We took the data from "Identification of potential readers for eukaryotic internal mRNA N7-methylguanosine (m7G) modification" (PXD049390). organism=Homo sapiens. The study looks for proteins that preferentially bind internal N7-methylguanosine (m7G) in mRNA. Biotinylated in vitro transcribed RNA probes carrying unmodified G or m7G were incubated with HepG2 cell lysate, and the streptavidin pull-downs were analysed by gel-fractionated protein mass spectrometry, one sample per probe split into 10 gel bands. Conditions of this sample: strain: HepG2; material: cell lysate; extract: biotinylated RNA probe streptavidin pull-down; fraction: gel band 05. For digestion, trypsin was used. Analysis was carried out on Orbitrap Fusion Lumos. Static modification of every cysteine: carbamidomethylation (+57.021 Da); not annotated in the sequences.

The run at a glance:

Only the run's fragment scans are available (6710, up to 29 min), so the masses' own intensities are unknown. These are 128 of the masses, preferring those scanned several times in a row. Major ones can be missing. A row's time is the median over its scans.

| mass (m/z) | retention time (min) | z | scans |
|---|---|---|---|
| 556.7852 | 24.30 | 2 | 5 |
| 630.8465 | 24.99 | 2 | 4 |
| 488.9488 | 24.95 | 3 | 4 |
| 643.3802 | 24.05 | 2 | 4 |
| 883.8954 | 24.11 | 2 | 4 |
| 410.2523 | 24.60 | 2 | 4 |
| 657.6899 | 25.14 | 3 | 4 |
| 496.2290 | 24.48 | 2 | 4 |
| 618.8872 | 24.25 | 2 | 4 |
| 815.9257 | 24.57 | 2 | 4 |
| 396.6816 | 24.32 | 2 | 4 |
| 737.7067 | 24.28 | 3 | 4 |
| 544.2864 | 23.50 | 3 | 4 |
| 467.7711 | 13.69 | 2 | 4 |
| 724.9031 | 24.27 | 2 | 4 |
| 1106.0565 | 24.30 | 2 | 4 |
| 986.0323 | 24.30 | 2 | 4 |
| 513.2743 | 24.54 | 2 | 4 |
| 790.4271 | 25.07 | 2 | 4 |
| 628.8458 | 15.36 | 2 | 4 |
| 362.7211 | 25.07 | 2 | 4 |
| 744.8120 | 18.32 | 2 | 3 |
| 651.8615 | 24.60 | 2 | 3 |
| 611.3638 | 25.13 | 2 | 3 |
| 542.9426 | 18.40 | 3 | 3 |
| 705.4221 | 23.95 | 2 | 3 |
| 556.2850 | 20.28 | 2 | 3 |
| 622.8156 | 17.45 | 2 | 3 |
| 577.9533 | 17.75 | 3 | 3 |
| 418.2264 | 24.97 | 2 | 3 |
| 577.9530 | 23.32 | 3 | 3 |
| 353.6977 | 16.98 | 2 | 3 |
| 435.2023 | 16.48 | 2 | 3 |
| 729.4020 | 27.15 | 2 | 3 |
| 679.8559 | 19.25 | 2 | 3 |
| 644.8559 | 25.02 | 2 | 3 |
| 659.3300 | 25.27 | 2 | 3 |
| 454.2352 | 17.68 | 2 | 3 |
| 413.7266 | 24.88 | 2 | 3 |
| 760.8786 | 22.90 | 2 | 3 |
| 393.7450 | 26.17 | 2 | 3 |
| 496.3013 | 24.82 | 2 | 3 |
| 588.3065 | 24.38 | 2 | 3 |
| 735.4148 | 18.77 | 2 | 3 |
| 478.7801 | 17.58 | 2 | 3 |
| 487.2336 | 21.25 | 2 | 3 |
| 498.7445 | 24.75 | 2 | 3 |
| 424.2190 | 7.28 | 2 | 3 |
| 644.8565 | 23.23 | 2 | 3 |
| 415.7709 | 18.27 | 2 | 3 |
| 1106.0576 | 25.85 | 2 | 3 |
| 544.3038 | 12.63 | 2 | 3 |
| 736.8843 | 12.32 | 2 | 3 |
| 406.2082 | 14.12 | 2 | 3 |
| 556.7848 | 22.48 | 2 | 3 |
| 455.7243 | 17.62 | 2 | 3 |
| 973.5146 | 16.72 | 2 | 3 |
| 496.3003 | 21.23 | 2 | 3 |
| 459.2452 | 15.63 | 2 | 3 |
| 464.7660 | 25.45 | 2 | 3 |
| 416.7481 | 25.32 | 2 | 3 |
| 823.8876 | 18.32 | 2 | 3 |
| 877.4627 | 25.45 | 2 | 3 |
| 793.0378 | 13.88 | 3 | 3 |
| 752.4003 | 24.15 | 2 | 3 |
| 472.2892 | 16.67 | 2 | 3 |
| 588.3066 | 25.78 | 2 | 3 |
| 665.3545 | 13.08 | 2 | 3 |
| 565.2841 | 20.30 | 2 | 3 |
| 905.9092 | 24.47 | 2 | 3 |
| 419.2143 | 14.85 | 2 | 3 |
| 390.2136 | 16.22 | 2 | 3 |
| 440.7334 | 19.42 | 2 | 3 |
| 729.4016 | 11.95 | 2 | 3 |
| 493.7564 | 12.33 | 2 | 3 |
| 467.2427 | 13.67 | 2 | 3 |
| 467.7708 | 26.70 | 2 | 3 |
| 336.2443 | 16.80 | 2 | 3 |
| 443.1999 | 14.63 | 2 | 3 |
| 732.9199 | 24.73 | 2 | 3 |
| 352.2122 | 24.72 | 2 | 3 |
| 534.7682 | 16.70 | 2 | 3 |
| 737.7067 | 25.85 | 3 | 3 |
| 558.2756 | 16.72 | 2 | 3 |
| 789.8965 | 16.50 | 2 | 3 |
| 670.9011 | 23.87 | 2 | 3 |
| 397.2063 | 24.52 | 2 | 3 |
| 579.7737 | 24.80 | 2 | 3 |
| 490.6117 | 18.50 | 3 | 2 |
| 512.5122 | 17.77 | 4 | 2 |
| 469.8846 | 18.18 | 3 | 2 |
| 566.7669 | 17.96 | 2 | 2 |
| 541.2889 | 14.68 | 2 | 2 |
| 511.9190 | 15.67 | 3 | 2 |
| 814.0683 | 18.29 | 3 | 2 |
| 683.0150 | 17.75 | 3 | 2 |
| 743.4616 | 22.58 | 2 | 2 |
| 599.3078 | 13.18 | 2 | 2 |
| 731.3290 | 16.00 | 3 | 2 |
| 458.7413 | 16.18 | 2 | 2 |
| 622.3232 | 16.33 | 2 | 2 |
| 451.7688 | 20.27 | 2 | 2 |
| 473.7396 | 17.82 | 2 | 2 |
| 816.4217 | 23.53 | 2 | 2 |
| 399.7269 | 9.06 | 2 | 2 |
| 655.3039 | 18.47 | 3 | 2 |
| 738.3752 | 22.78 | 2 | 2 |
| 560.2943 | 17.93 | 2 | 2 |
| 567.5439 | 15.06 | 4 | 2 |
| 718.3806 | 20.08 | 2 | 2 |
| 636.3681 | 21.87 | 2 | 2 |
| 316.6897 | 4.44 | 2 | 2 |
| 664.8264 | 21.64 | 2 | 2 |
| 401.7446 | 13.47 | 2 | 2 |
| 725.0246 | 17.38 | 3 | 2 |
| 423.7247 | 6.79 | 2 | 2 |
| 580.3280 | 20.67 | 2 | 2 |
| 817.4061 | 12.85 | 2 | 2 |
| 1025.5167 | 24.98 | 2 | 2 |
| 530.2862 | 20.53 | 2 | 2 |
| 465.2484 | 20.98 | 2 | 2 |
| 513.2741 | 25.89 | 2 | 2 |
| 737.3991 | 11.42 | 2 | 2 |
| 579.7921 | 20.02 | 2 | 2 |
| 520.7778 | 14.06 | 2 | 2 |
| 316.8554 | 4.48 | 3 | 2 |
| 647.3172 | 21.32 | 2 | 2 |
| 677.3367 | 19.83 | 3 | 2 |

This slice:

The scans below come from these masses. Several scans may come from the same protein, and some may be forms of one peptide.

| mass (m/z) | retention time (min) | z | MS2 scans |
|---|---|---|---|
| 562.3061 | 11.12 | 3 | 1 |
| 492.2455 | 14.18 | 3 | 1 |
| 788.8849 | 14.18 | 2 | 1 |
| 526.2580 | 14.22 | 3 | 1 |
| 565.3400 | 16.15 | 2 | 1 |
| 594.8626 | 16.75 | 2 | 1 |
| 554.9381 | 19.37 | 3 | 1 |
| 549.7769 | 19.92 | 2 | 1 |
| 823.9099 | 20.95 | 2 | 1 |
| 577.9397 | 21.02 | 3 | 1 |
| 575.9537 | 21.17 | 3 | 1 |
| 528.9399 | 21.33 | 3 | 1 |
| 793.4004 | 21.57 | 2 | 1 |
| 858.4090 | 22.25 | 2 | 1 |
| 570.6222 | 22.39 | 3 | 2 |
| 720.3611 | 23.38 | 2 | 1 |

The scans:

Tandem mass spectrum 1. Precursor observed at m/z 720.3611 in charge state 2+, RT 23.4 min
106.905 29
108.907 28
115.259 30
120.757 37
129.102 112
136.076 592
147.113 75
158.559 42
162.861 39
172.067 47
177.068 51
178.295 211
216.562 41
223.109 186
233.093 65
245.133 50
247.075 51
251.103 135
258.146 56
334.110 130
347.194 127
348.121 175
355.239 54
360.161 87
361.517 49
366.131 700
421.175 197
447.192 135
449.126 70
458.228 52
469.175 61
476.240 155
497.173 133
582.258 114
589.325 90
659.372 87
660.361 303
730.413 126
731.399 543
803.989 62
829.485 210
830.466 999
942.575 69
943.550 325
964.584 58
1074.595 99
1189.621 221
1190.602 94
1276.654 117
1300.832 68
Peak labels: 830.466 [y8] | 366.131 [b3] | 136.076 [immonium Y] | 731.399 [y7] | 943.550 [y9] | 660.361 [y6] | 1189.621 [y11] | 223.109 [a2] | 348.121 [b3-H2O] | 476.240 [y4] | 447.192 [internal-SDMI] | 251.103 [b2] | 497.173 [b4] | 334.110 [internal-SDM] | 347.194 [y3] | 1276.654 [y12] | 129.102 [y1-H2O] | 1074.595 [y10] | 589.325 [y5] | 360.161 [internal-DMI] | 147.113 [y1] | 233.093 [b2-H2O] | 469.175 [a4] | 258.146 [y2-H2O] | 355.239 [internal-IVAA] | 458.228 [y4-H2O] | 247.075 [internal-DM] | 245.133 [internal-MI]
Possible identities:
1) YSDMIVAAIQ(+0.98)AEK | 99%
Source protein: Histone H1.0 (H1-0, P07305)

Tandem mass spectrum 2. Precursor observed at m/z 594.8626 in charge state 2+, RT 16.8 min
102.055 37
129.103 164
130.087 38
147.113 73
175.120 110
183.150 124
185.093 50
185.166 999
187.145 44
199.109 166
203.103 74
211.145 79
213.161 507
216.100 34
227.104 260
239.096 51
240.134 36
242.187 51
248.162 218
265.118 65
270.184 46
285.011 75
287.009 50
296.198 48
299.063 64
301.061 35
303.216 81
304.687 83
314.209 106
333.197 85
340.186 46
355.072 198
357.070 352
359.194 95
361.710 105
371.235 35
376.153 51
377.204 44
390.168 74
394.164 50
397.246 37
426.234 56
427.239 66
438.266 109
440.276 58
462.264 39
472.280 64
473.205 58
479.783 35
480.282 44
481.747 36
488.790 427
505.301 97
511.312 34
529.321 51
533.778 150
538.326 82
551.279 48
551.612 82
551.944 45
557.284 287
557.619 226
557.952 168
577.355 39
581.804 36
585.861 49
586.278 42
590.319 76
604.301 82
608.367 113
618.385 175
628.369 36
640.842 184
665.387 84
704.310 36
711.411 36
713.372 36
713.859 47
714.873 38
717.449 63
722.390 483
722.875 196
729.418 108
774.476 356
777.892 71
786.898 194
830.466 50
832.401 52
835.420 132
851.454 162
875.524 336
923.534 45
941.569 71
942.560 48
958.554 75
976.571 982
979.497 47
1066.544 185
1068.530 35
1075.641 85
Peak labels: 185.166 [a2] | 976.571 [y9] | 213.161 [b2] | 488.790 [y9++] | 774.476 [y7] | 875.524 [y8] | 248.162 [y2] | 618.385 [y5] | 129.103 [y1-H2O] | 438.266 [y8++] | 314.209 [b3] | 505.301 [y4] | 359.194 [y3-H2O] | 1075.641 [y10] | 538.326 [y10++] | 958.554 [y9-H2O] | 203.103 [internal-TT] | 147.113 [y1] | 941.569 [b9] | 472.280 [b5] | 717.449 [y6] | 529.321 [y10-H2O++] | 242.187 [internal-LK] | 185.093 [internal-TT-H2O] | 585.861 [parent-H2O++] | 296.198 [b3-H2O] | 270.184 [internal-GVL] | 377.204 [y3] | 480.282 [y9-NH3++] | 130.087 [y1-NH3] | 397.246 [b4-H2O] | 479.783 [y9-H2O++]
Possible identities:
1) LVTTGVLKQ(+0.98)TK | 99%
Source protein: Histone H1.0 (H1-0, P07305)

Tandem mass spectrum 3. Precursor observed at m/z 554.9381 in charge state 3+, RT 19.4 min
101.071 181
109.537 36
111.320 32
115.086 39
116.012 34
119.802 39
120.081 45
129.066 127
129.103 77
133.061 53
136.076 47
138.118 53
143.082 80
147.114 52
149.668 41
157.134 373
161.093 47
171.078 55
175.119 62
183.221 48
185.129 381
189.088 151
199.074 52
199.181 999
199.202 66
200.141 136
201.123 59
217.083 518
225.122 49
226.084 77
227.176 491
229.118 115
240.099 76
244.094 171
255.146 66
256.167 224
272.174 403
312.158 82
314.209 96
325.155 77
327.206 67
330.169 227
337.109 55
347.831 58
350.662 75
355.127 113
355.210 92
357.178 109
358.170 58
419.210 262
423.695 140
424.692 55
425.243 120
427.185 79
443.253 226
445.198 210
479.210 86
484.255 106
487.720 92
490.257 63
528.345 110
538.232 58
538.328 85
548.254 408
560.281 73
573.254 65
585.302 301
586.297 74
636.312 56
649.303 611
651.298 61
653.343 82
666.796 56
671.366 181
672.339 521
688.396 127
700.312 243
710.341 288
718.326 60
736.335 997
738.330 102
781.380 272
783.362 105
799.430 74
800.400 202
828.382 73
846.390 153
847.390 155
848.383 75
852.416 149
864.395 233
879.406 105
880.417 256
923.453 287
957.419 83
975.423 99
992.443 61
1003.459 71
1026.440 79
Peak labels: 199.181 [a2] | 736.335 [y6] | 649.303 [y5] | 672.339 [y6-CH4SO] | 217.083 [internal-SE] | 227.176 [b2] | 548.254 [y4] | 272.174 [y2] | 585.302 [y5-CH4SO] | 419.210 [y3] | 864.395 [y7] | 330.169 [internal-LSE] | 443.253 [b4] | 445.198 [internal-SELD] | 800.400 [y7-CH4SO] | 671.366 [b6] | 101.071 [immonium Q] | 244.094 [internal-DQ] | 847.390 [y7-H2O 13C] | 846.390 [y7-H2O] | 189.088 [internal-ST] | 423.695 [y7-H2O++] | 425.243 [b4-H2O] | 229.118 [internal-LD] | 357.178 [internal-LDQ] | 484.255 [y4-CH4SO] | 975.423 [y8-NH3] | 314.209 [b3] | 355.210 [y3-CH4SO] | 538.328 [b5-H2O] | 312.158 [internal-LSE-H2O] | 325.155 [y5++] | 799.430 [b7] | 255.146 [y2-NH3] | 175.119 [y1] | 718.326 [y6-H2O] | 201.123 [internal-LS] | 666.796 [y11-NH3++] | 171.078 [internal-ST-H2O] | 199.074 [internal-SE-H2O] | 161.093 [internal-ST-CO]
Possible identities:
1) LLSELDQQSTEM(+15.99)PR | 99%
Source protein: Double-stranded RNA-binding protein Staufen homolog 1 (STAU1, O95793)

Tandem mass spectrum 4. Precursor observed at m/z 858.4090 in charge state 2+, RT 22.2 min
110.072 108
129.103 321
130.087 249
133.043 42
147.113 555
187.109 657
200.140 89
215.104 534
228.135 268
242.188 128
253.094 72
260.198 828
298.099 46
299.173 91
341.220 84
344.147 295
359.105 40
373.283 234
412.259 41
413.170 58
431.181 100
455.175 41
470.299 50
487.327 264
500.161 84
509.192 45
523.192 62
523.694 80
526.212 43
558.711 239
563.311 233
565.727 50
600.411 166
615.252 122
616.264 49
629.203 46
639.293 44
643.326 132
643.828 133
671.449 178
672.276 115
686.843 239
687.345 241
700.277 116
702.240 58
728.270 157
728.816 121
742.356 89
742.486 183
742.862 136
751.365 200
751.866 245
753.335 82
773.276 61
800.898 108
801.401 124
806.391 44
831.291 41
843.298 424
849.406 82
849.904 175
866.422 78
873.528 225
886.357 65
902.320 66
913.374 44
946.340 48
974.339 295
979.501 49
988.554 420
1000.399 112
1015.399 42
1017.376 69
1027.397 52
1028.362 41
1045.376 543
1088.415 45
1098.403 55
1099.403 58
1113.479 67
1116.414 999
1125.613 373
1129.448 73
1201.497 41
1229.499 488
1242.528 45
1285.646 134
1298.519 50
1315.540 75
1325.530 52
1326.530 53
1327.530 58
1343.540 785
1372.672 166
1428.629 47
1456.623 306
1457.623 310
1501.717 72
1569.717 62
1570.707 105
Peak labels: 1116.414 [b10] | 260.198 [y2] | 1343.540 [b12] | 187.109 [a2] | 147.113 [y1] | 1045.376 [b9] | 215.104 [b2] | 1229.499 [b11] | 843.298 [b7] | 988.554 [y9] | 1125.613 [y10] | 129.103 [y1-H2O] | 1457.623 [b13 13C] | 1456.623 [b13] | 344.147 [b3] | 974.339 [b8] | 228.135 [internal-LN] | 487.327 [y4] | 130.087 [y1-NH3] | 751.866 [y13++ 13C] | 687.345 [y12++ 13C] | 558.711 [b10++] | 686.843 [y12++] | 373.283 [y3] | 563.311 [y10++] | 873.528 [y8] | 751.365 [y13++] | 742.486 [y7] | 671.449 [y6] | 849.904 [parent-NH3++] | 1372.672 [y12] | 600.411 [y5] | 728.270 [b6] | 742.862 [y13-H2O++ 13C] | 1285.646 [y11] | 643.828 [y11++ 13C] | 643.326 [y11++] | 242.188 [y2-H2O] | 801.401 [y14++ 13C] | 615.252 [b11++] | 728.816 [b13++] | 700.277 [a6] | 672.276 [b12++] | 800.898 [y14++] | 110.072 [immonium H] | 1570.707 [b14 13C] | 431.181 [b4] | 299.173 [internal-ALN] | 742.356 [y13-H2O++] | 200.140 [internal-LN-CO] | 500.161 [internal-SCHD] | 341.220 [internal-LNI] | 849.406 [parent-H2O++] | 523.694 [b9++ 13C] | 1315.540 [a12] | 253.094 [internal-HD] | 1501.717 [y13] | 1017.376 [a9] | 1569.717 [b14] | 523.192 [b9++] | 1099.403 [b10-H2O 13C] | 1327.530 [b12-H2O 13C2] | 413.170 [b4-H2O] | 1098.403 [b10-H2O] | 1326.530 [b12-H2O 13C] | 1325.530 [b12-H2O] | 470.299 [y4-NH3] | 946.340 [a8] | 1428.629 [a13] | 298.099 [internal-CH] | 1088.415 [a10] | 133.043 [immonium C(cam)] | 1201.497 [a11] | 412.259 [internal-ALNI] | 455.175 [internal-HDMA]
Possible identities:
1) DVESCHDMAALNILK | 99%
Source protein: Double-stranded RNA-binding protein Staufen homolog 1 (STAU1, O95793)

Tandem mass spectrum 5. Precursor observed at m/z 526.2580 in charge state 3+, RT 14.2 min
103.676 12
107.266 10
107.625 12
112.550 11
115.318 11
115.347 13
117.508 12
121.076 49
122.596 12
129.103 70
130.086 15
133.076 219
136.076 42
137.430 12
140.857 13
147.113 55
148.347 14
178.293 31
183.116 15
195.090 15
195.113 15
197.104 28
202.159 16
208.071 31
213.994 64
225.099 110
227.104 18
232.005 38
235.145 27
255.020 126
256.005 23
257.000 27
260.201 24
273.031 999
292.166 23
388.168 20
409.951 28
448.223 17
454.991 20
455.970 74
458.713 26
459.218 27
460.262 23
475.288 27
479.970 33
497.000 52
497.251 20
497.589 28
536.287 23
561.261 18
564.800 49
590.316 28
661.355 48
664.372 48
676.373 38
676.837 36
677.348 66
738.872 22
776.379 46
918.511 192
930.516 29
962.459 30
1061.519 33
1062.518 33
Peak labels: 225.099 [b2] | 129.103 [y1-H2O] | 147.113 [y1] | 661.355 [y6] | 776.379 [y7] | 136.076 [immonium Y] | 676.837 [y12++] | 1062.518 [y10 13C] | 1061.519 [y10] | 962.459 [y9] | 197.104 [a2] | 590.316 [y5] | 497.589 [y13+++ 13C] | 459.218 [b8++ 13C] | 475.288 [y4] | 458.713 [b8++] | 260.201 [y2] | 497.251 [y13+++] | 388.168 [b3] | 130.086 [y1-NH3]
Possible identities:
1) SHYKVGEN(+0.98)ADSQIK | 99%
Source protein: Histone H1.0 (H1-0, P07305)

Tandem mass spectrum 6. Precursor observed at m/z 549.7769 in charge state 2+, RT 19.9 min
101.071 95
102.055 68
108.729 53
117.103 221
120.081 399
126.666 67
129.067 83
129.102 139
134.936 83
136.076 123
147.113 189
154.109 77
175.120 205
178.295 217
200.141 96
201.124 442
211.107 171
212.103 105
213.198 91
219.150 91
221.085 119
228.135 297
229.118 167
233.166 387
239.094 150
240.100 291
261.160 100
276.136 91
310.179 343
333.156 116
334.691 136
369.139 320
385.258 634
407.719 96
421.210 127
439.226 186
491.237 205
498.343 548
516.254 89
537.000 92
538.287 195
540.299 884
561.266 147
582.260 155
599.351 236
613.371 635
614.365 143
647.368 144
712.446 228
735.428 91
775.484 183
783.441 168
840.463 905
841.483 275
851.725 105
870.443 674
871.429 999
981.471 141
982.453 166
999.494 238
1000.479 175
Peak labels: 871.429 [y7] | 120.081 [immonium F] | 310.179 [y2] | 228.135 [b2] | 999.494 [y8] | 491.237 [y8-H2O++] | 538.287 [y4] | 147.113 [y1] | 439.226 [y3] | 211.107 [b2-NH3] | 982.453 [y8-NH3] | 561.266 [b5] | 981.471 [y8-H2O] | 129.102 [y1-H2O] | 421.210 [y3-H2O] | 136.076 [immonium Y] | 333.156 [internal-QGF] | 200.141 [a2] | 101.071 [immonium Q] | 102.055 [immonium E]
Possible identities:
1) VQGFQ(+0.98)VEYK | 85%
2) VQ(+0.98)GFQVEYK | 10%
Source protein: Double-stranded RNA-binding protein Staufen homolog 1 (STAU1, O95793)

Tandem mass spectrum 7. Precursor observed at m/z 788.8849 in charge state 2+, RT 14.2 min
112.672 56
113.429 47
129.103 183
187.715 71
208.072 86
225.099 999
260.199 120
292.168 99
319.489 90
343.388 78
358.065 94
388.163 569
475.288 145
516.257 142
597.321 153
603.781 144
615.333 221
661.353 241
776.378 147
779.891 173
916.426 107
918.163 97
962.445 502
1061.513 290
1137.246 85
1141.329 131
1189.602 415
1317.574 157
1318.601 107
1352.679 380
Same neutral mass as scan 5, at another charge and at about the same time. The peaks in common include that scan's b2, b3, y2, y4, y6, y7, y9 and y10.
Peak labels: 225.099 [b2] | 388.163 [b3] | 962.445 [y9] | 1189.602 [y11] | 1352.679 [y12] | 1061.513 [y10] | 661.353 [y6] | 615.333 [b5] | 129.103 [y1-H2O] | 1317.574 [b12] | 597.321 [b5-H2O] | 776.378 [y7] | 475.288 [y4] | 516.257 [b4] | 260.199 [y2] | 916.426 [b8] | 292.168 [internal-YK]
Possible identities:
1) SHYKVGEN(+0.98)ADSQIK | 99%
Source protein: Histone H1.0 (H1-0, P07305)

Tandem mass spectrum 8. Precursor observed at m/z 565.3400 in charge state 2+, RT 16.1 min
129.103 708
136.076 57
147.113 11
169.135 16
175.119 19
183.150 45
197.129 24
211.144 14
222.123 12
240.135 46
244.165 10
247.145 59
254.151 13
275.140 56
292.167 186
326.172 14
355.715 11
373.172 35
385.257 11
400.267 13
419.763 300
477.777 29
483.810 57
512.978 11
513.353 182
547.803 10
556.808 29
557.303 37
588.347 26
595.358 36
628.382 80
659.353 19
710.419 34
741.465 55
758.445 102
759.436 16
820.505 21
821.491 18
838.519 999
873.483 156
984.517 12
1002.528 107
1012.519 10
Peak labels: 838.519 [y7] | 129.103 [y1-H2O] | 419.763 [y7++] | 292.167 [b2] | 513.353 [y4] | 628.382 [y5] | 483.810 [y8++] | 136.076 [immonium Y] | 275.140 [b2-NH3] | 741.465 [y6] | 183.150 [internal-PL-CO] | 595.358 [internal-PLDLR] | 820.505 [y7-H2O] | 821.491 [y7-NH3] | 326.172 [internal-PLD] | 211.144 [internal-PL] | 400.267 [y3] | 147.113 [y1] | 244.165 [y2]
Possible identities:
1) YKPLDLRPK | 99%
Source protein: Large ribosomal subunit protein uL29 (RPL35, P42766)

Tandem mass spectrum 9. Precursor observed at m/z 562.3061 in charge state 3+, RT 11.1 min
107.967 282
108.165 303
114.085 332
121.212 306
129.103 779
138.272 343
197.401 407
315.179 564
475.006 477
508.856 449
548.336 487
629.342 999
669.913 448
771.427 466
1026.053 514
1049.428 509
Peak labels: 629.342 [b6] | 129.103 [y1-H2O] | 315.179 [b2]
Possible identities:
1) KWGGTVVAEPQQKEK | 60%
Source protein: Methylcytosine dioxygenase TET3 (TET3, O43151), if the peptide is right

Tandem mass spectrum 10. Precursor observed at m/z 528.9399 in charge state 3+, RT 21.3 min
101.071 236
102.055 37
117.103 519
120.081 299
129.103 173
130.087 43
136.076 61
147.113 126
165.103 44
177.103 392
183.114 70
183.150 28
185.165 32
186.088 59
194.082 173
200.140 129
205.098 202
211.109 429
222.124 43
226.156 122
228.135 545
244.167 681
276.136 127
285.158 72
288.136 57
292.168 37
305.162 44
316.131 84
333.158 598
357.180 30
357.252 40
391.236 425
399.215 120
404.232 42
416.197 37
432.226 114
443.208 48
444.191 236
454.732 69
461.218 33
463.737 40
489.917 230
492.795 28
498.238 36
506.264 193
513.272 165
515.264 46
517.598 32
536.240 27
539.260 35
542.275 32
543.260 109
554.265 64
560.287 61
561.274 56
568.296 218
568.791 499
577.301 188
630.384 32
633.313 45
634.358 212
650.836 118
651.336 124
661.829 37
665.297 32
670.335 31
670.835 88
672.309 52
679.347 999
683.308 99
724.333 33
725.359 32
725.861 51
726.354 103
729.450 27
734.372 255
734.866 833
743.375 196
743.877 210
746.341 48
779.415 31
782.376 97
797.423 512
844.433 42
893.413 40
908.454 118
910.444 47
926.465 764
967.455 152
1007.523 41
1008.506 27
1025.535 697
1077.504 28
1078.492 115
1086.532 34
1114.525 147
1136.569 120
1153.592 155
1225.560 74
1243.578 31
Peak labels: 679.347 [y11++] | 734.866 [y12-NH3++] | 926.465 [y7] | 1025.535 [y8] | 244.167 [y2] | 333.158 [internal-QGF] | 228.135 [b2] | 797.423 [y6] | 568.791 [y9-NH3++] | 211.109 [b2-NH3] | 391.236 [y3] | 177.103 [internal-GF-CO] | 120.081 [immonium F] | 734.372 [y12-H2O++] | 101.071 [immonium Q] | 568.296 [y9-H2O++] | 634.358 [y5] | 743.877 [y12++ 13C] | 205.098 [internal-GF] | 743.375 [y12++] | 506.264 [y4] | 577.301 [y9++] | 129.103 [y1-H2O] | 513.272 [y8++] | 1153.592 [y9] | 200.140 [a2] | 276.136 [internal-FQ] | 147.113 [y1] | 651.336 [y10++ 13C] | 226.156 [y2-H2O] | 399.215 [y6++] | 1136.569 [y9-NH3] | 650.836 [y10++] | 908.454 [y7-H2O] | 432.226 [b4] | 543.260 [b5-NH3] | 670.835 [y11-NH3++] | 285.158 [b3] | 454.732 [y7-H2O++] | 554.265 [internal-YKDF] | 136.076 [immonium Y] | 560.287 [b5] | 186.088 [internal-QG] | 130.087 [y1-NH3] | 404.232 [a4] | 1007.523 [y8-H2O] | 463.737 [y7++] | 292.168 [internal-YK] | 102.055 [immonium E] | 461.218 [internal-QGFQ] | 542.275 [b5-H2O] | 670.335 [y11-H2O++] | 779.415 [y6-H2O] | 357.180 [internal-QVE] | 1008.506 [y8-NH3] | 536.240 [internal-EYKD]
Possible identities:
1) VQGFQVEYKDFPK | 99%
Source protein: Double-stranded RNA-binding protein Staufen homolog 1 (STAU1, O95793)

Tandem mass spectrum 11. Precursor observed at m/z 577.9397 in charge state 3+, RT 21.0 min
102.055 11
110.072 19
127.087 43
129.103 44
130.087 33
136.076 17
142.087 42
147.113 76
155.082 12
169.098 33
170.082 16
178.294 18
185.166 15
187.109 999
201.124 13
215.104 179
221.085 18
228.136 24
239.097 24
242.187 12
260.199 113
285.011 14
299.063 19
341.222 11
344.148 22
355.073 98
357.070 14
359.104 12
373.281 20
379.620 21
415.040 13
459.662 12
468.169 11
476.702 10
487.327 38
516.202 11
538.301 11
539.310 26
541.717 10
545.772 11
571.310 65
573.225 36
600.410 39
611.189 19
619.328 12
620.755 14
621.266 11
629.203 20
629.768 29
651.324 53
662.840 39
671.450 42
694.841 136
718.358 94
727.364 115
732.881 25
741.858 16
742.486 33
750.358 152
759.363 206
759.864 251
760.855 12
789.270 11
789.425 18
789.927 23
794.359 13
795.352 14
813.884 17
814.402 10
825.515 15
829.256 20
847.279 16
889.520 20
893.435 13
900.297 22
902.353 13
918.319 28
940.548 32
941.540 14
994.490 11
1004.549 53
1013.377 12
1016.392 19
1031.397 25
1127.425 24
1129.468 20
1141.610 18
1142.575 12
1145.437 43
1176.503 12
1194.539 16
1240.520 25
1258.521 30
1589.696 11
Compared with scan 4, this peptide measures about 15.99 Da heavier. Recurring here: that scan's b3, y1, y2, y3, y4, y5, y6 and y7. Shifted by that mass, divided by the ion's charge: that scan's y8 to 889.520, y9 to 1004.549, y10 to 1141.610, y10++ to 571.310, y11++ to 651.324.
Peak labels: 187.109 [a2] | 759.864 [y13++ 13C] | 759.363 [y13++] | 215.104 [b2] | 750.358 [y13-H2O++] | 694.841 [y12++] | 727.364 [y13-CH4SO++] | 260.199 [y2] | 147.113 [y1] | 571.310 [y10++] | 1004.549 [y9] | 651.324 [y11++] | 129.103 [y1-H2O] | 671.450 [y6] | 600.410 [y5] | 662.840 [y12-CH4SO++] | 487.327 [y4] | 742.486 [y7] | 130.087 [y1-NH3] | 940.548 [y9-CH4SO] | 539.310 [y10-CH4SO++] | 228.136 [internal-LN] | 344.148 [b3] | 373.281 [y3] | 889.520 [y8] | 110.072 [immonium H] | 1141.610 [y10] | 619.328 [y11-CH4SO++] | 242.187 [y2-H2O] | 341.222 [internal-LNI] | 102.055 [immonium E]
Possible identities:
1) DVESCHDM(+15.99)AALNILK | 99%
Source protein: Double-stranded RNA-binding protein Staufen homolog 1 (STAU1, O95793)

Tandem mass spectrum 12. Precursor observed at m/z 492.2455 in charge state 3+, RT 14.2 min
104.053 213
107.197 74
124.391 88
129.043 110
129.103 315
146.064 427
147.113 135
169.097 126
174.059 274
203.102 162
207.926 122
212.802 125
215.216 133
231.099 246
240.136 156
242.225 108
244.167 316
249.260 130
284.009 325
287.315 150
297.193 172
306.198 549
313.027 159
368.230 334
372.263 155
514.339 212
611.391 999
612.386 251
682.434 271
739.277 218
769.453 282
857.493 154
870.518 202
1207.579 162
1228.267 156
Peak labels: 611.391 [y6] | 306.198 [y6++] | 146.064 [a1] | 368.230 [internal-PAAK] | 244.167 [y2] | 129.103 [y1-H2O] | 769.453 [y8] | 174.059 [b1] | 682.434 [y7] | 231.099 [internal-TE] | 104.053 [immonium M] | 514.339 [y5] | 870.518 [y9] | 297.193 [internal-AKP] | 203.102 [internal-TE-CO] | 240.136 [internal-APA] | 372.263 [y3] | 147.113 [y1] | 169.097 [internal-AP]
Possible identities:
1) (+42.01)-MTENSTSAPAAKPK | 99%
Source protein: Histone H1.0 (H1-0, P07305)

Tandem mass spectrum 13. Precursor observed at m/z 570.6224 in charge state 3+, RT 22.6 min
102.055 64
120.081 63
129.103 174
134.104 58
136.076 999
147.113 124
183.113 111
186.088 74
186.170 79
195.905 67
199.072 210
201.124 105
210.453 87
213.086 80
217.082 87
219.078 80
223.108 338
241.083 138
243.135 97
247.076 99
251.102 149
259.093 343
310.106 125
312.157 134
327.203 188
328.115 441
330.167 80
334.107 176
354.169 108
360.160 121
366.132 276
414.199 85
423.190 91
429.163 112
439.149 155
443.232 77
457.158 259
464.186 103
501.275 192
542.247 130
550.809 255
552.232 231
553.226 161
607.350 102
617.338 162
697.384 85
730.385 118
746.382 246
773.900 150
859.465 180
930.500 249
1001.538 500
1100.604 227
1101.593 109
Against scan 1, this peptide measures about 270.14 Da heavier. Shared peaks include scan 1's b2 and b3. Shifted by that mass: that scan's y3 to 617.338 (y5 here), y4 to 746.382 (y6 here), y5 to 859.465 (y7 here), y6 to 930.500 (y8 here), y7 to 1001.538 (y9 here).
Peak labels: 136.076 [immonium Y] | 1001.538 [y9] | 223.108 [a2] | 366.132 [b3] | 550.809 [y10++] | 930.500 [y8] | 746.382 [y6] | 1100.604 [y10] | 501.275 [y9++] | 859.465 [y7] | 334.107 [internal-SDM] | 617.338 [y5] | 773.900 [y14++] | 251.102 [b2] | 360.160 [internal-DMI] | 730.385 [y13++] | 607.350 [y11++] | 247.076 [internal-DM] | 243.135 [internal-IQ(+0.98)] | 219.078 [internal-DM-CO] | 102.055 [immonium E]
Possible identities:
1) YSDMIVAAIQ(+0.98)AEKNR | 98%
Source protein: Histone H1.0 (H1-0, P07305)

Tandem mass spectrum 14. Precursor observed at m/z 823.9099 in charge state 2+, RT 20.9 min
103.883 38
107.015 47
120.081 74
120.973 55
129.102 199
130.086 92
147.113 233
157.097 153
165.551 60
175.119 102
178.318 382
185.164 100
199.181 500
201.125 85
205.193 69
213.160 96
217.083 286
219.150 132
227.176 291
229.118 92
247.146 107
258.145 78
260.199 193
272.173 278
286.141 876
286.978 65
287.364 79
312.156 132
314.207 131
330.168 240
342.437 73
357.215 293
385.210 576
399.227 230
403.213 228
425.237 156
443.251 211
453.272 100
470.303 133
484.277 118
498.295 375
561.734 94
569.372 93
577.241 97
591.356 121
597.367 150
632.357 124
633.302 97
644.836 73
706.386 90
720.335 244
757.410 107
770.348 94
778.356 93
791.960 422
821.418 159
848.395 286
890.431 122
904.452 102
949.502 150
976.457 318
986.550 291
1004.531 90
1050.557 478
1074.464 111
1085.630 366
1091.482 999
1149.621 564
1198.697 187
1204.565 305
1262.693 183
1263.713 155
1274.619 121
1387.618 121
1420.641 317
Against scan 3, the neutral mass is about 15.99 Da lighter. The peaks in common include that scan's b2, b3, b4, y1 and y2. Moved by the same mass: that scan's y3 to 403.213, y5 to 633.302, y6 to 720.335, y7 to 848.395.
Peak labels: 1091.482 [y9] | 199.181 [a2] | 976.457 [y8] | 1420.641 [y12] | 1204.565 [y10] | 227.176 [b2] | 848.395 [y7] | 272.173 [y2] | 720.335 [y6] | 330.168 [internal-LSE] | 403.213 [y3] | 443.251 [b4] | 425.237 [b4-H2O] | 312.156 [internal-LSE-H2O] | 314.207 [b3] | 1074.464 [y9-NH3] | 175.119 [y1] | 633.302 [y5]
Possible identities:
1) LLSELDQQSTEMPR | 99%
Source protein: Double-stranded RNA-binding protein Staufen homolog 1 (STAU1, O95793)

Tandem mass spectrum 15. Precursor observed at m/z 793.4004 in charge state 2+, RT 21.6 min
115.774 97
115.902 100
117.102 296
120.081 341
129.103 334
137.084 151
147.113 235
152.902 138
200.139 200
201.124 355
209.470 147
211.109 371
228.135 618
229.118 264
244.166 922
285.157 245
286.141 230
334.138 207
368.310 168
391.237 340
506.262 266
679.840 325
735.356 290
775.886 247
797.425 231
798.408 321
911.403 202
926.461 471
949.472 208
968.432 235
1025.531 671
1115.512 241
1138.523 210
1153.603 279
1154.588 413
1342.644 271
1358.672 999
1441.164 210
Against scan 10, the neutral mass is about 0.99 Da heavier. Shared peaks include that scan's b3, y1, y2, y3, y4, y6, y7 and y8. Moved by the same mass, divided by the ion's charge: that scan's y9 to 1154.588, y11++ to 679.840.
Peak labels: 1358.672 [y11] | 244.166 [y2] | 1025.531 [y8] | 228.135 [b2] | 926.461 [y7] | 1154.588 [y9] | 211.109 [b2-NH3] | 201.124 [internal-Q(+0.98)V-CO] | 120.081 [immonium F] | 391.237 [y3] | 129.103 [y1-H2O] | 679.840 [y11++] | 735.356 [y12-NH3++] | 1342.644 [b11] | 506.262 [y4] | 229.118 [internal-Q(+0.98)V] | 285.157 [b3] | 147.113 [y1] | 797.425 [y6] | 334.138 [internal-GFQ(+0.98)] | 200.139 [a2]
Possible identities:
1) VQGFQ(+0.98)VEYKDFPK | 95%
Source protein: Double-stranded RNA-binding protein Staufen homolog 1 (STAU1, O95793)

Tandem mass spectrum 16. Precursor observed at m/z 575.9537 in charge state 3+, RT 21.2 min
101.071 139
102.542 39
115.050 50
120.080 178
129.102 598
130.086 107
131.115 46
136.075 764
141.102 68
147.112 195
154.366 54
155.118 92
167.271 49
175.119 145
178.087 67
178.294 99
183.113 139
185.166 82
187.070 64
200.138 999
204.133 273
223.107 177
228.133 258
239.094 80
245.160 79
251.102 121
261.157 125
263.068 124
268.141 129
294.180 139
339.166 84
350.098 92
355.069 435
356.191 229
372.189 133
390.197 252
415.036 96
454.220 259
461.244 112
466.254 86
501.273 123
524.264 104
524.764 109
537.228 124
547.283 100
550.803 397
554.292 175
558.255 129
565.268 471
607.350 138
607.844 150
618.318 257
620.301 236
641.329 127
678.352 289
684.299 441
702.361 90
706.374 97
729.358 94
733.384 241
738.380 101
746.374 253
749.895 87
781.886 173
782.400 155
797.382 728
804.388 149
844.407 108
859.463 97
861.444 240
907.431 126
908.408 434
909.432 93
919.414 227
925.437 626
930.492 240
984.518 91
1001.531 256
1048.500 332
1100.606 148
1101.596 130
Relative to scan 13, this peptide measures about 15.99 Da heavier. The peaks in common include that scan's y6, y7, y8, y9, y9++, y10, y10++ and y11++. Shifted by that mass, divided by the ion's charge: that scan's y13++ to 738.380, y14++ to 781.886.
Peak labels: 136.075 [immonium Y] | 550.803 [y10++] | 618.318 [y5] | 1001.531 [y9] | 746.374 [y6] | 930.492 [y8] | 223.107 [a2] | 781.886 [y14++] | 1100.606 [y10] | 175.119 [y1] | 101.071 [immonium Q] | 607.350 [y11++] | 501.273 [y9++] | 251.102 [b2] | 738.380 [y13++] | 547.283 [y4] | 859.463 [y7] | 729.358 [y6-NH3] | 350.098 [internal-SDM(+15.99)] | 984.518 [y9-NH3] | 749.895 [y14-CH4SO++]
Possible identities:
1) YSDM(+15.99)IVAAIQAEKN(+0.98)R | 98%
Source protein: Histone H1.0 (H1-0, P07305)

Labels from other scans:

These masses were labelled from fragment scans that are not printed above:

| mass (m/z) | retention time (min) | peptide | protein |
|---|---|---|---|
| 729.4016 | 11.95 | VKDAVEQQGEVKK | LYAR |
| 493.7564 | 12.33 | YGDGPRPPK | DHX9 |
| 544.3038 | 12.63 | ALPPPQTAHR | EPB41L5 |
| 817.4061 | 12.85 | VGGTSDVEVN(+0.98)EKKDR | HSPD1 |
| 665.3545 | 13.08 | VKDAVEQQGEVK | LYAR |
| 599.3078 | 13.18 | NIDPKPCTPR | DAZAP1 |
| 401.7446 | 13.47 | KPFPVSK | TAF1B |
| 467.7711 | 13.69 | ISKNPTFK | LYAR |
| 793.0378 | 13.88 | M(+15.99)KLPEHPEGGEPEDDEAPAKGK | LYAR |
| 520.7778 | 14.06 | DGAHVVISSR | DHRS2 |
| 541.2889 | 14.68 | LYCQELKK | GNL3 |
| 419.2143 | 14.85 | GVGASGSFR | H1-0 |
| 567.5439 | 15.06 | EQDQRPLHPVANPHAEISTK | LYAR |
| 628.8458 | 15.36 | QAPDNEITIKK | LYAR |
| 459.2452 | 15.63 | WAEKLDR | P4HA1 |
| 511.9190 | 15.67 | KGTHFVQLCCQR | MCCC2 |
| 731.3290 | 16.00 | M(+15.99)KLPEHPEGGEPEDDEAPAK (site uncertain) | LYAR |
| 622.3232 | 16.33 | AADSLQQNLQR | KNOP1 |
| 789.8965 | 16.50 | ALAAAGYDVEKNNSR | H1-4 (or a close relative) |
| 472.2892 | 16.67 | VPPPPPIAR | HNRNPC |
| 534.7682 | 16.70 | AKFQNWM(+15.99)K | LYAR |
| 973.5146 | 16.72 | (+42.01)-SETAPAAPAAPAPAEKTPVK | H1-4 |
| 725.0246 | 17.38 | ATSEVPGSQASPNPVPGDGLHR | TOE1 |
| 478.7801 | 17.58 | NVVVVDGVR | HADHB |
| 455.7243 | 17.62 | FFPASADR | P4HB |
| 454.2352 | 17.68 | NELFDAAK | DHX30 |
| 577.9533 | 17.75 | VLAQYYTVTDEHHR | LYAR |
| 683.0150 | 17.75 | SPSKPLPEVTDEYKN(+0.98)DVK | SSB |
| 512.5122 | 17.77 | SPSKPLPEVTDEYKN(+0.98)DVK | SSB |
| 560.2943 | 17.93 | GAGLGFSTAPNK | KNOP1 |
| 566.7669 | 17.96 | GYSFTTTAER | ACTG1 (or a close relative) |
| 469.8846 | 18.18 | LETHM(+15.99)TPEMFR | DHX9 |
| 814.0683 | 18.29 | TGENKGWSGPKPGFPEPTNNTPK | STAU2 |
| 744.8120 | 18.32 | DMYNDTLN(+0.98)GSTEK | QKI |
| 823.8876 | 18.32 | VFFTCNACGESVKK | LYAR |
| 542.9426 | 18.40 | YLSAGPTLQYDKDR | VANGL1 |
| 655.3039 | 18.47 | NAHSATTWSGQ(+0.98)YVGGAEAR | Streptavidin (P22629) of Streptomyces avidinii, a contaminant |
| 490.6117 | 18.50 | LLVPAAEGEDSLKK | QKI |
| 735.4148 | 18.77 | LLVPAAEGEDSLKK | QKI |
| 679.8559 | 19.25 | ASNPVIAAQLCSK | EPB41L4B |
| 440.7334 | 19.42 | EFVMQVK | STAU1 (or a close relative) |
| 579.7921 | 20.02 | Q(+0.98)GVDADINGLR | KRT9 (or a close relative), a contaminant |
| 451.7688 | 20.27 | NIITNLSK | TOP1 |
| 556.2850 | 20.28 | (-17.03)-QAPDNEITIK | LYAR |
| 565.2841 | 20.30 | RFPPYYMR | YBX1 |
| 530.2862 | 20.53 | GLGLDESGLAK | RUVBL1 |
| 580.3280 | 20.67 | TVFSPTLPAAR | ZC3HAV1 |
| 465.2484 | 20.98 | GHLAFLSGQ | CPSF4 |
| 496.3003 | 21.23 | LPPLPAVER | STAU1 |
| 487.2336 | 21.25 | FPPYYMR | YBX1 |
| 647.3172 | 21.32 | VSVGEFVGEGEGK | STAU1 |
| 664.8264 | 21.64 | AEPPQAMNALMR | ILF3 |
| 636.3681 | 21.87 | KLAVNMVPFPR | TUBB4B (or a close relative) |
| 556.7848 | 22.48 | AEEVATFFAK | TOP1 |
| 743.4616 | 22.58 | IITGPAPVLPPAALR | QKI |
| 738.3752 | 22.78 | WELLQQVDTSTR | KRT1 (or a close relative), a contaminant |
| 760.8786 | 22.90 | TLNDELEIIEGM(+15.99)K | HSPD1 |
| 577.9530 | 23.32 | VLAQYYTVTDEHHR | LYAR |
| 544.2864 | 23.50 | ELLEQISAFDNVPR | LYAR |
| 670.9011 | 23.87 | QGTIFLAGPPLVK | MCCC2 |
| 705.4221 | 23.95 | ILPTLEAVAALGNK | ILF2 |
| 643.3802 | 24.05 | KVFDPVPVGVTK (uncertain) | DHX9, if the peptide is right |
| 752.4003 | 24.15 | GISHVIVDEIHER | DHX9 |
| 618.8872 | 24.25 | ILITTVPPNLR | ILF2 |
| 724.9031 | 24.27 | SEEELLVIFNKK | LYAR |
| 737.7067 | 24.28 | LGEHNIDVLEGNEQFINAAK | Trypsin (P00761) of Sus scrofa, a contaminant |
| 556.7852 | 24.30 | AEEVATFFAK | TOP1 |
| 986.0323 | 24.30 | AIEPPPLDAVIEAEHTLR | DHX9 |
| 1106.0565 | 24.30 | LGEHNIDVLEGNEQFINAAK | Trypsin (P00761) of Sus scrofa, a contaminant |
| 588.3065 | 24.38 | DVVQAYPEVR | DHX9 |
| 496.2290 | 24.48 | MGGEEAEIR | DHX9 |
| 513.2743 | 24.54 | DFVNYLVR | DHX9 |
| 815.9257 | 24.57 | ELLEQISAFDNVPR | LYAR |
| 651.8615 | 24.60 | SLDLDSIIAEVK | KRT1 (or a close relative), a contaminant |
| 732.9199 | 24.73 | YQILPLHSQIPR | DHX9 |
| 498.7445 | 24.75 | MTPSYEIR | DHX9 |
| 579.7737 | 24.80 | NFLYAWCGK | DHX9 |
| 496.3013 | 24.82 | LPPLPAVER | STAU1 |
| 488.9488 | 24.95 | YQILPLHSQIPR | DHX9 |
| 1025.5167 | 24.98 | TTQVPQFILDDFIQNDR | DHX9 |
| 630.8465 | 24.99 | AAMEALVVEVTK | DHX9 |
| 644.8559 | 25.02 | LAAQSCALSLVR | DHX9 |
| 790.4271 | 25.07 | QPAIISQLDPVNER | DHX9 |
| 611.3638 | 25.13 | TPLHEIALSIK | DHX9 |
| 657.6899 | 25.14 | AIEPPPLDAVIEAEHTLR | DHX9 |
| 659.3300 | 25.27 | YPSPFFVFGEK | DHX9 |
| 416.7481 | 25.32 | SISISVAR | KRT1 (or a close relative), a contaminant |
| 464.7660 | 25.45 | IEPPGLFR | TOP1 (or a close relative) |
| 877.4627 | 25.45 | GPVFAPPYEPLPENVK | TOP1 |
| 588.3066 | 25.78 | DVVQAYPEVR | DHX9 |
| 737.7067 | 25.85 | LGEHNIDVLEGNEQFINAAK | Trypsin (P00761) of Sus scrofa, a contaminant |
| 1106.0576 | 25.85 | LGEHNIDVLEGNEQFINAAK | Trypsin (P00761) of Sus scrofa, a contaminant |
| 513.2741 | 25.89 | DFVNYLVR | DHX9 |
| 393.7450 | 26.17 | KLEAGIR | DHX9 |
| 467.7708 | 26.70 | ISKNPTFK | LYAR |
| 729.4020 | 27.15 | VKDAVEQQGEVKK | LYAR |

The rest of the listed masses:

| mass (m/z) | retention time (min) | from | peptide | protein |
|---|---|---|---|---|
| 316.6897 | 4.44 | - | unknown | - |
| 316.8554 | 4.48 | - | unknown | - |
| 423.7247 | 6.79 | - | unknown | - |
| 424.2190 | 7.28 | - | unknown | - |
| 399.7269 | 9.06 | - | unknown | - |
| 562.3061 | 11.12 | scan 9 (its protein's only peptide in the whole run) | KWGGTVVAEPQQKEK (uncertain) | TET3, if the peptide is right (rests on one peptide) |
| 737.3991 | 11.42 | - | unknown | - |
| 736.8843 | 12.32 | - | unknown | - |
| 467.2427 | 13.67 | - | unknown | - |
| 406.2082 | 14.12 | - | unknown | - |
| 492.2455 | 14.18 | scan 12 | (+42.01)-MTENSTSAPAAKPK | H1-0 |
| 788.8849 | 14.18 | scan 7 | SHYKVGEN(+0.98)ADSQIK | H1-0 |
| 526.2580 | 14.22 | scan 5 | SHYKVGEN(+0.98)ADSQIK | H1-0 |
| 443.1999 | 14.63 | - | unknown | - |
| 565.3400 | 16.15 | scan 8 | YKPLDLRPK | RPL35 |
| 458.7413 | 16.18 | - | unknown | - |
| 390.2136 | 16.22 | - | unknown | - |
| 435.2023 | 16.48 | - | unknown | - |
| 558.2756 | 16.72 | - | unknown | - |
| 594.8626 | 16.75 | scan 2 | LVTTGVLKQ(+0.98)TK | H1-0 |
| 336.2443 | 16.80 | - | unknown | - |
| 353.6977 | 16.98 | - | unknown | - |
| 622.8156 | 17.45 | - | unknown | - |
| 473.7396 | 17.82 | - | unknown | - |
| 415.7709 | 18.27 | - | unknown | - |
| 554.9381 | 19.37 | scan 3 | LLSELDQQSTEM(+15.99)PR | STAU1 |
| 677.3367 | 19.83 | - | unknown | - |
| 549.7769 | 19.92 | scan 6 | VQGFQ(+0.98)VEYK (site uncertain) | STAU1 |
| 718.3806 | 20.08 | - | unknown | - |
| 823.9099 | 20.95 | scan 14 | LLSELDQQSTEMPR | STAU1 |
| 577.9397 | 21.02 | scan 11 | DVESCHDM(+15.99)AALNILK | STAU1 |
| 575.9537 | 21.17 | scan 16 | YSDM(+15.99)IVAAIQAEKN(+0.98)R | H1-0 |
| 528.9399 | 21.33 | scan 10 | VQGFQVEYKDFPK | STAU1 |
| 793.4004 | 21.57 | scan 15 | VQGFQ(+0.98)VEYKDFPK | STAU1 |
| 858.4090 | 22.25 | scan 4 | DVESCHDMAALNILK | STAU1 |
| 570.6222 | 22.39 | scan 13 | YSDMIVAAIQ(+0.98)AEKNR | H1-0 |
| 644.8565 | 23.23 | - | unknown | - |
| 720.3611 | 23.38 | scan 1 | YSDMIVAAIQ(+0.98)AEK | H1-0 |
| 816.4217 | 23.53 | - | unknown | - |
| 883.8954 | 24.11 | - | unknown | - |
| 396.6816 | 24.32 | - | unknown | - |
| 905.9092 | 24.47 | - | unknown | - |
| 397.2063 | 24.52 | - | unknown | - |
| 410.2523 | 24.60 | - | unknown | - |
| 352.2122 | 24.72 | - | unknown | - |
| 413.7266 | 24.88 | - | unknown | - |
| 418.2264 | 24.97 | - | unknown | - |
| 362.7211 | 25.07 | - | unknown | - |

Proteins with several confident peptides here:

- Scans 1, 2, 5, 7, 12, 13 and 16: 5 peptides of Histone H1.0 (H1-0, P07305). These scans cover residues 1-14, 28-42, 56-69 and 75-85 of its 194 residues.
- Scans 3, 4, 6, 10, 11, 14 and 15: 4 peptides of Double-stranded RNA-binding protein Staufen homolog 1 (STAU1, O95793). These scans cover residues 499-511 and 537-565 of its 577 residues.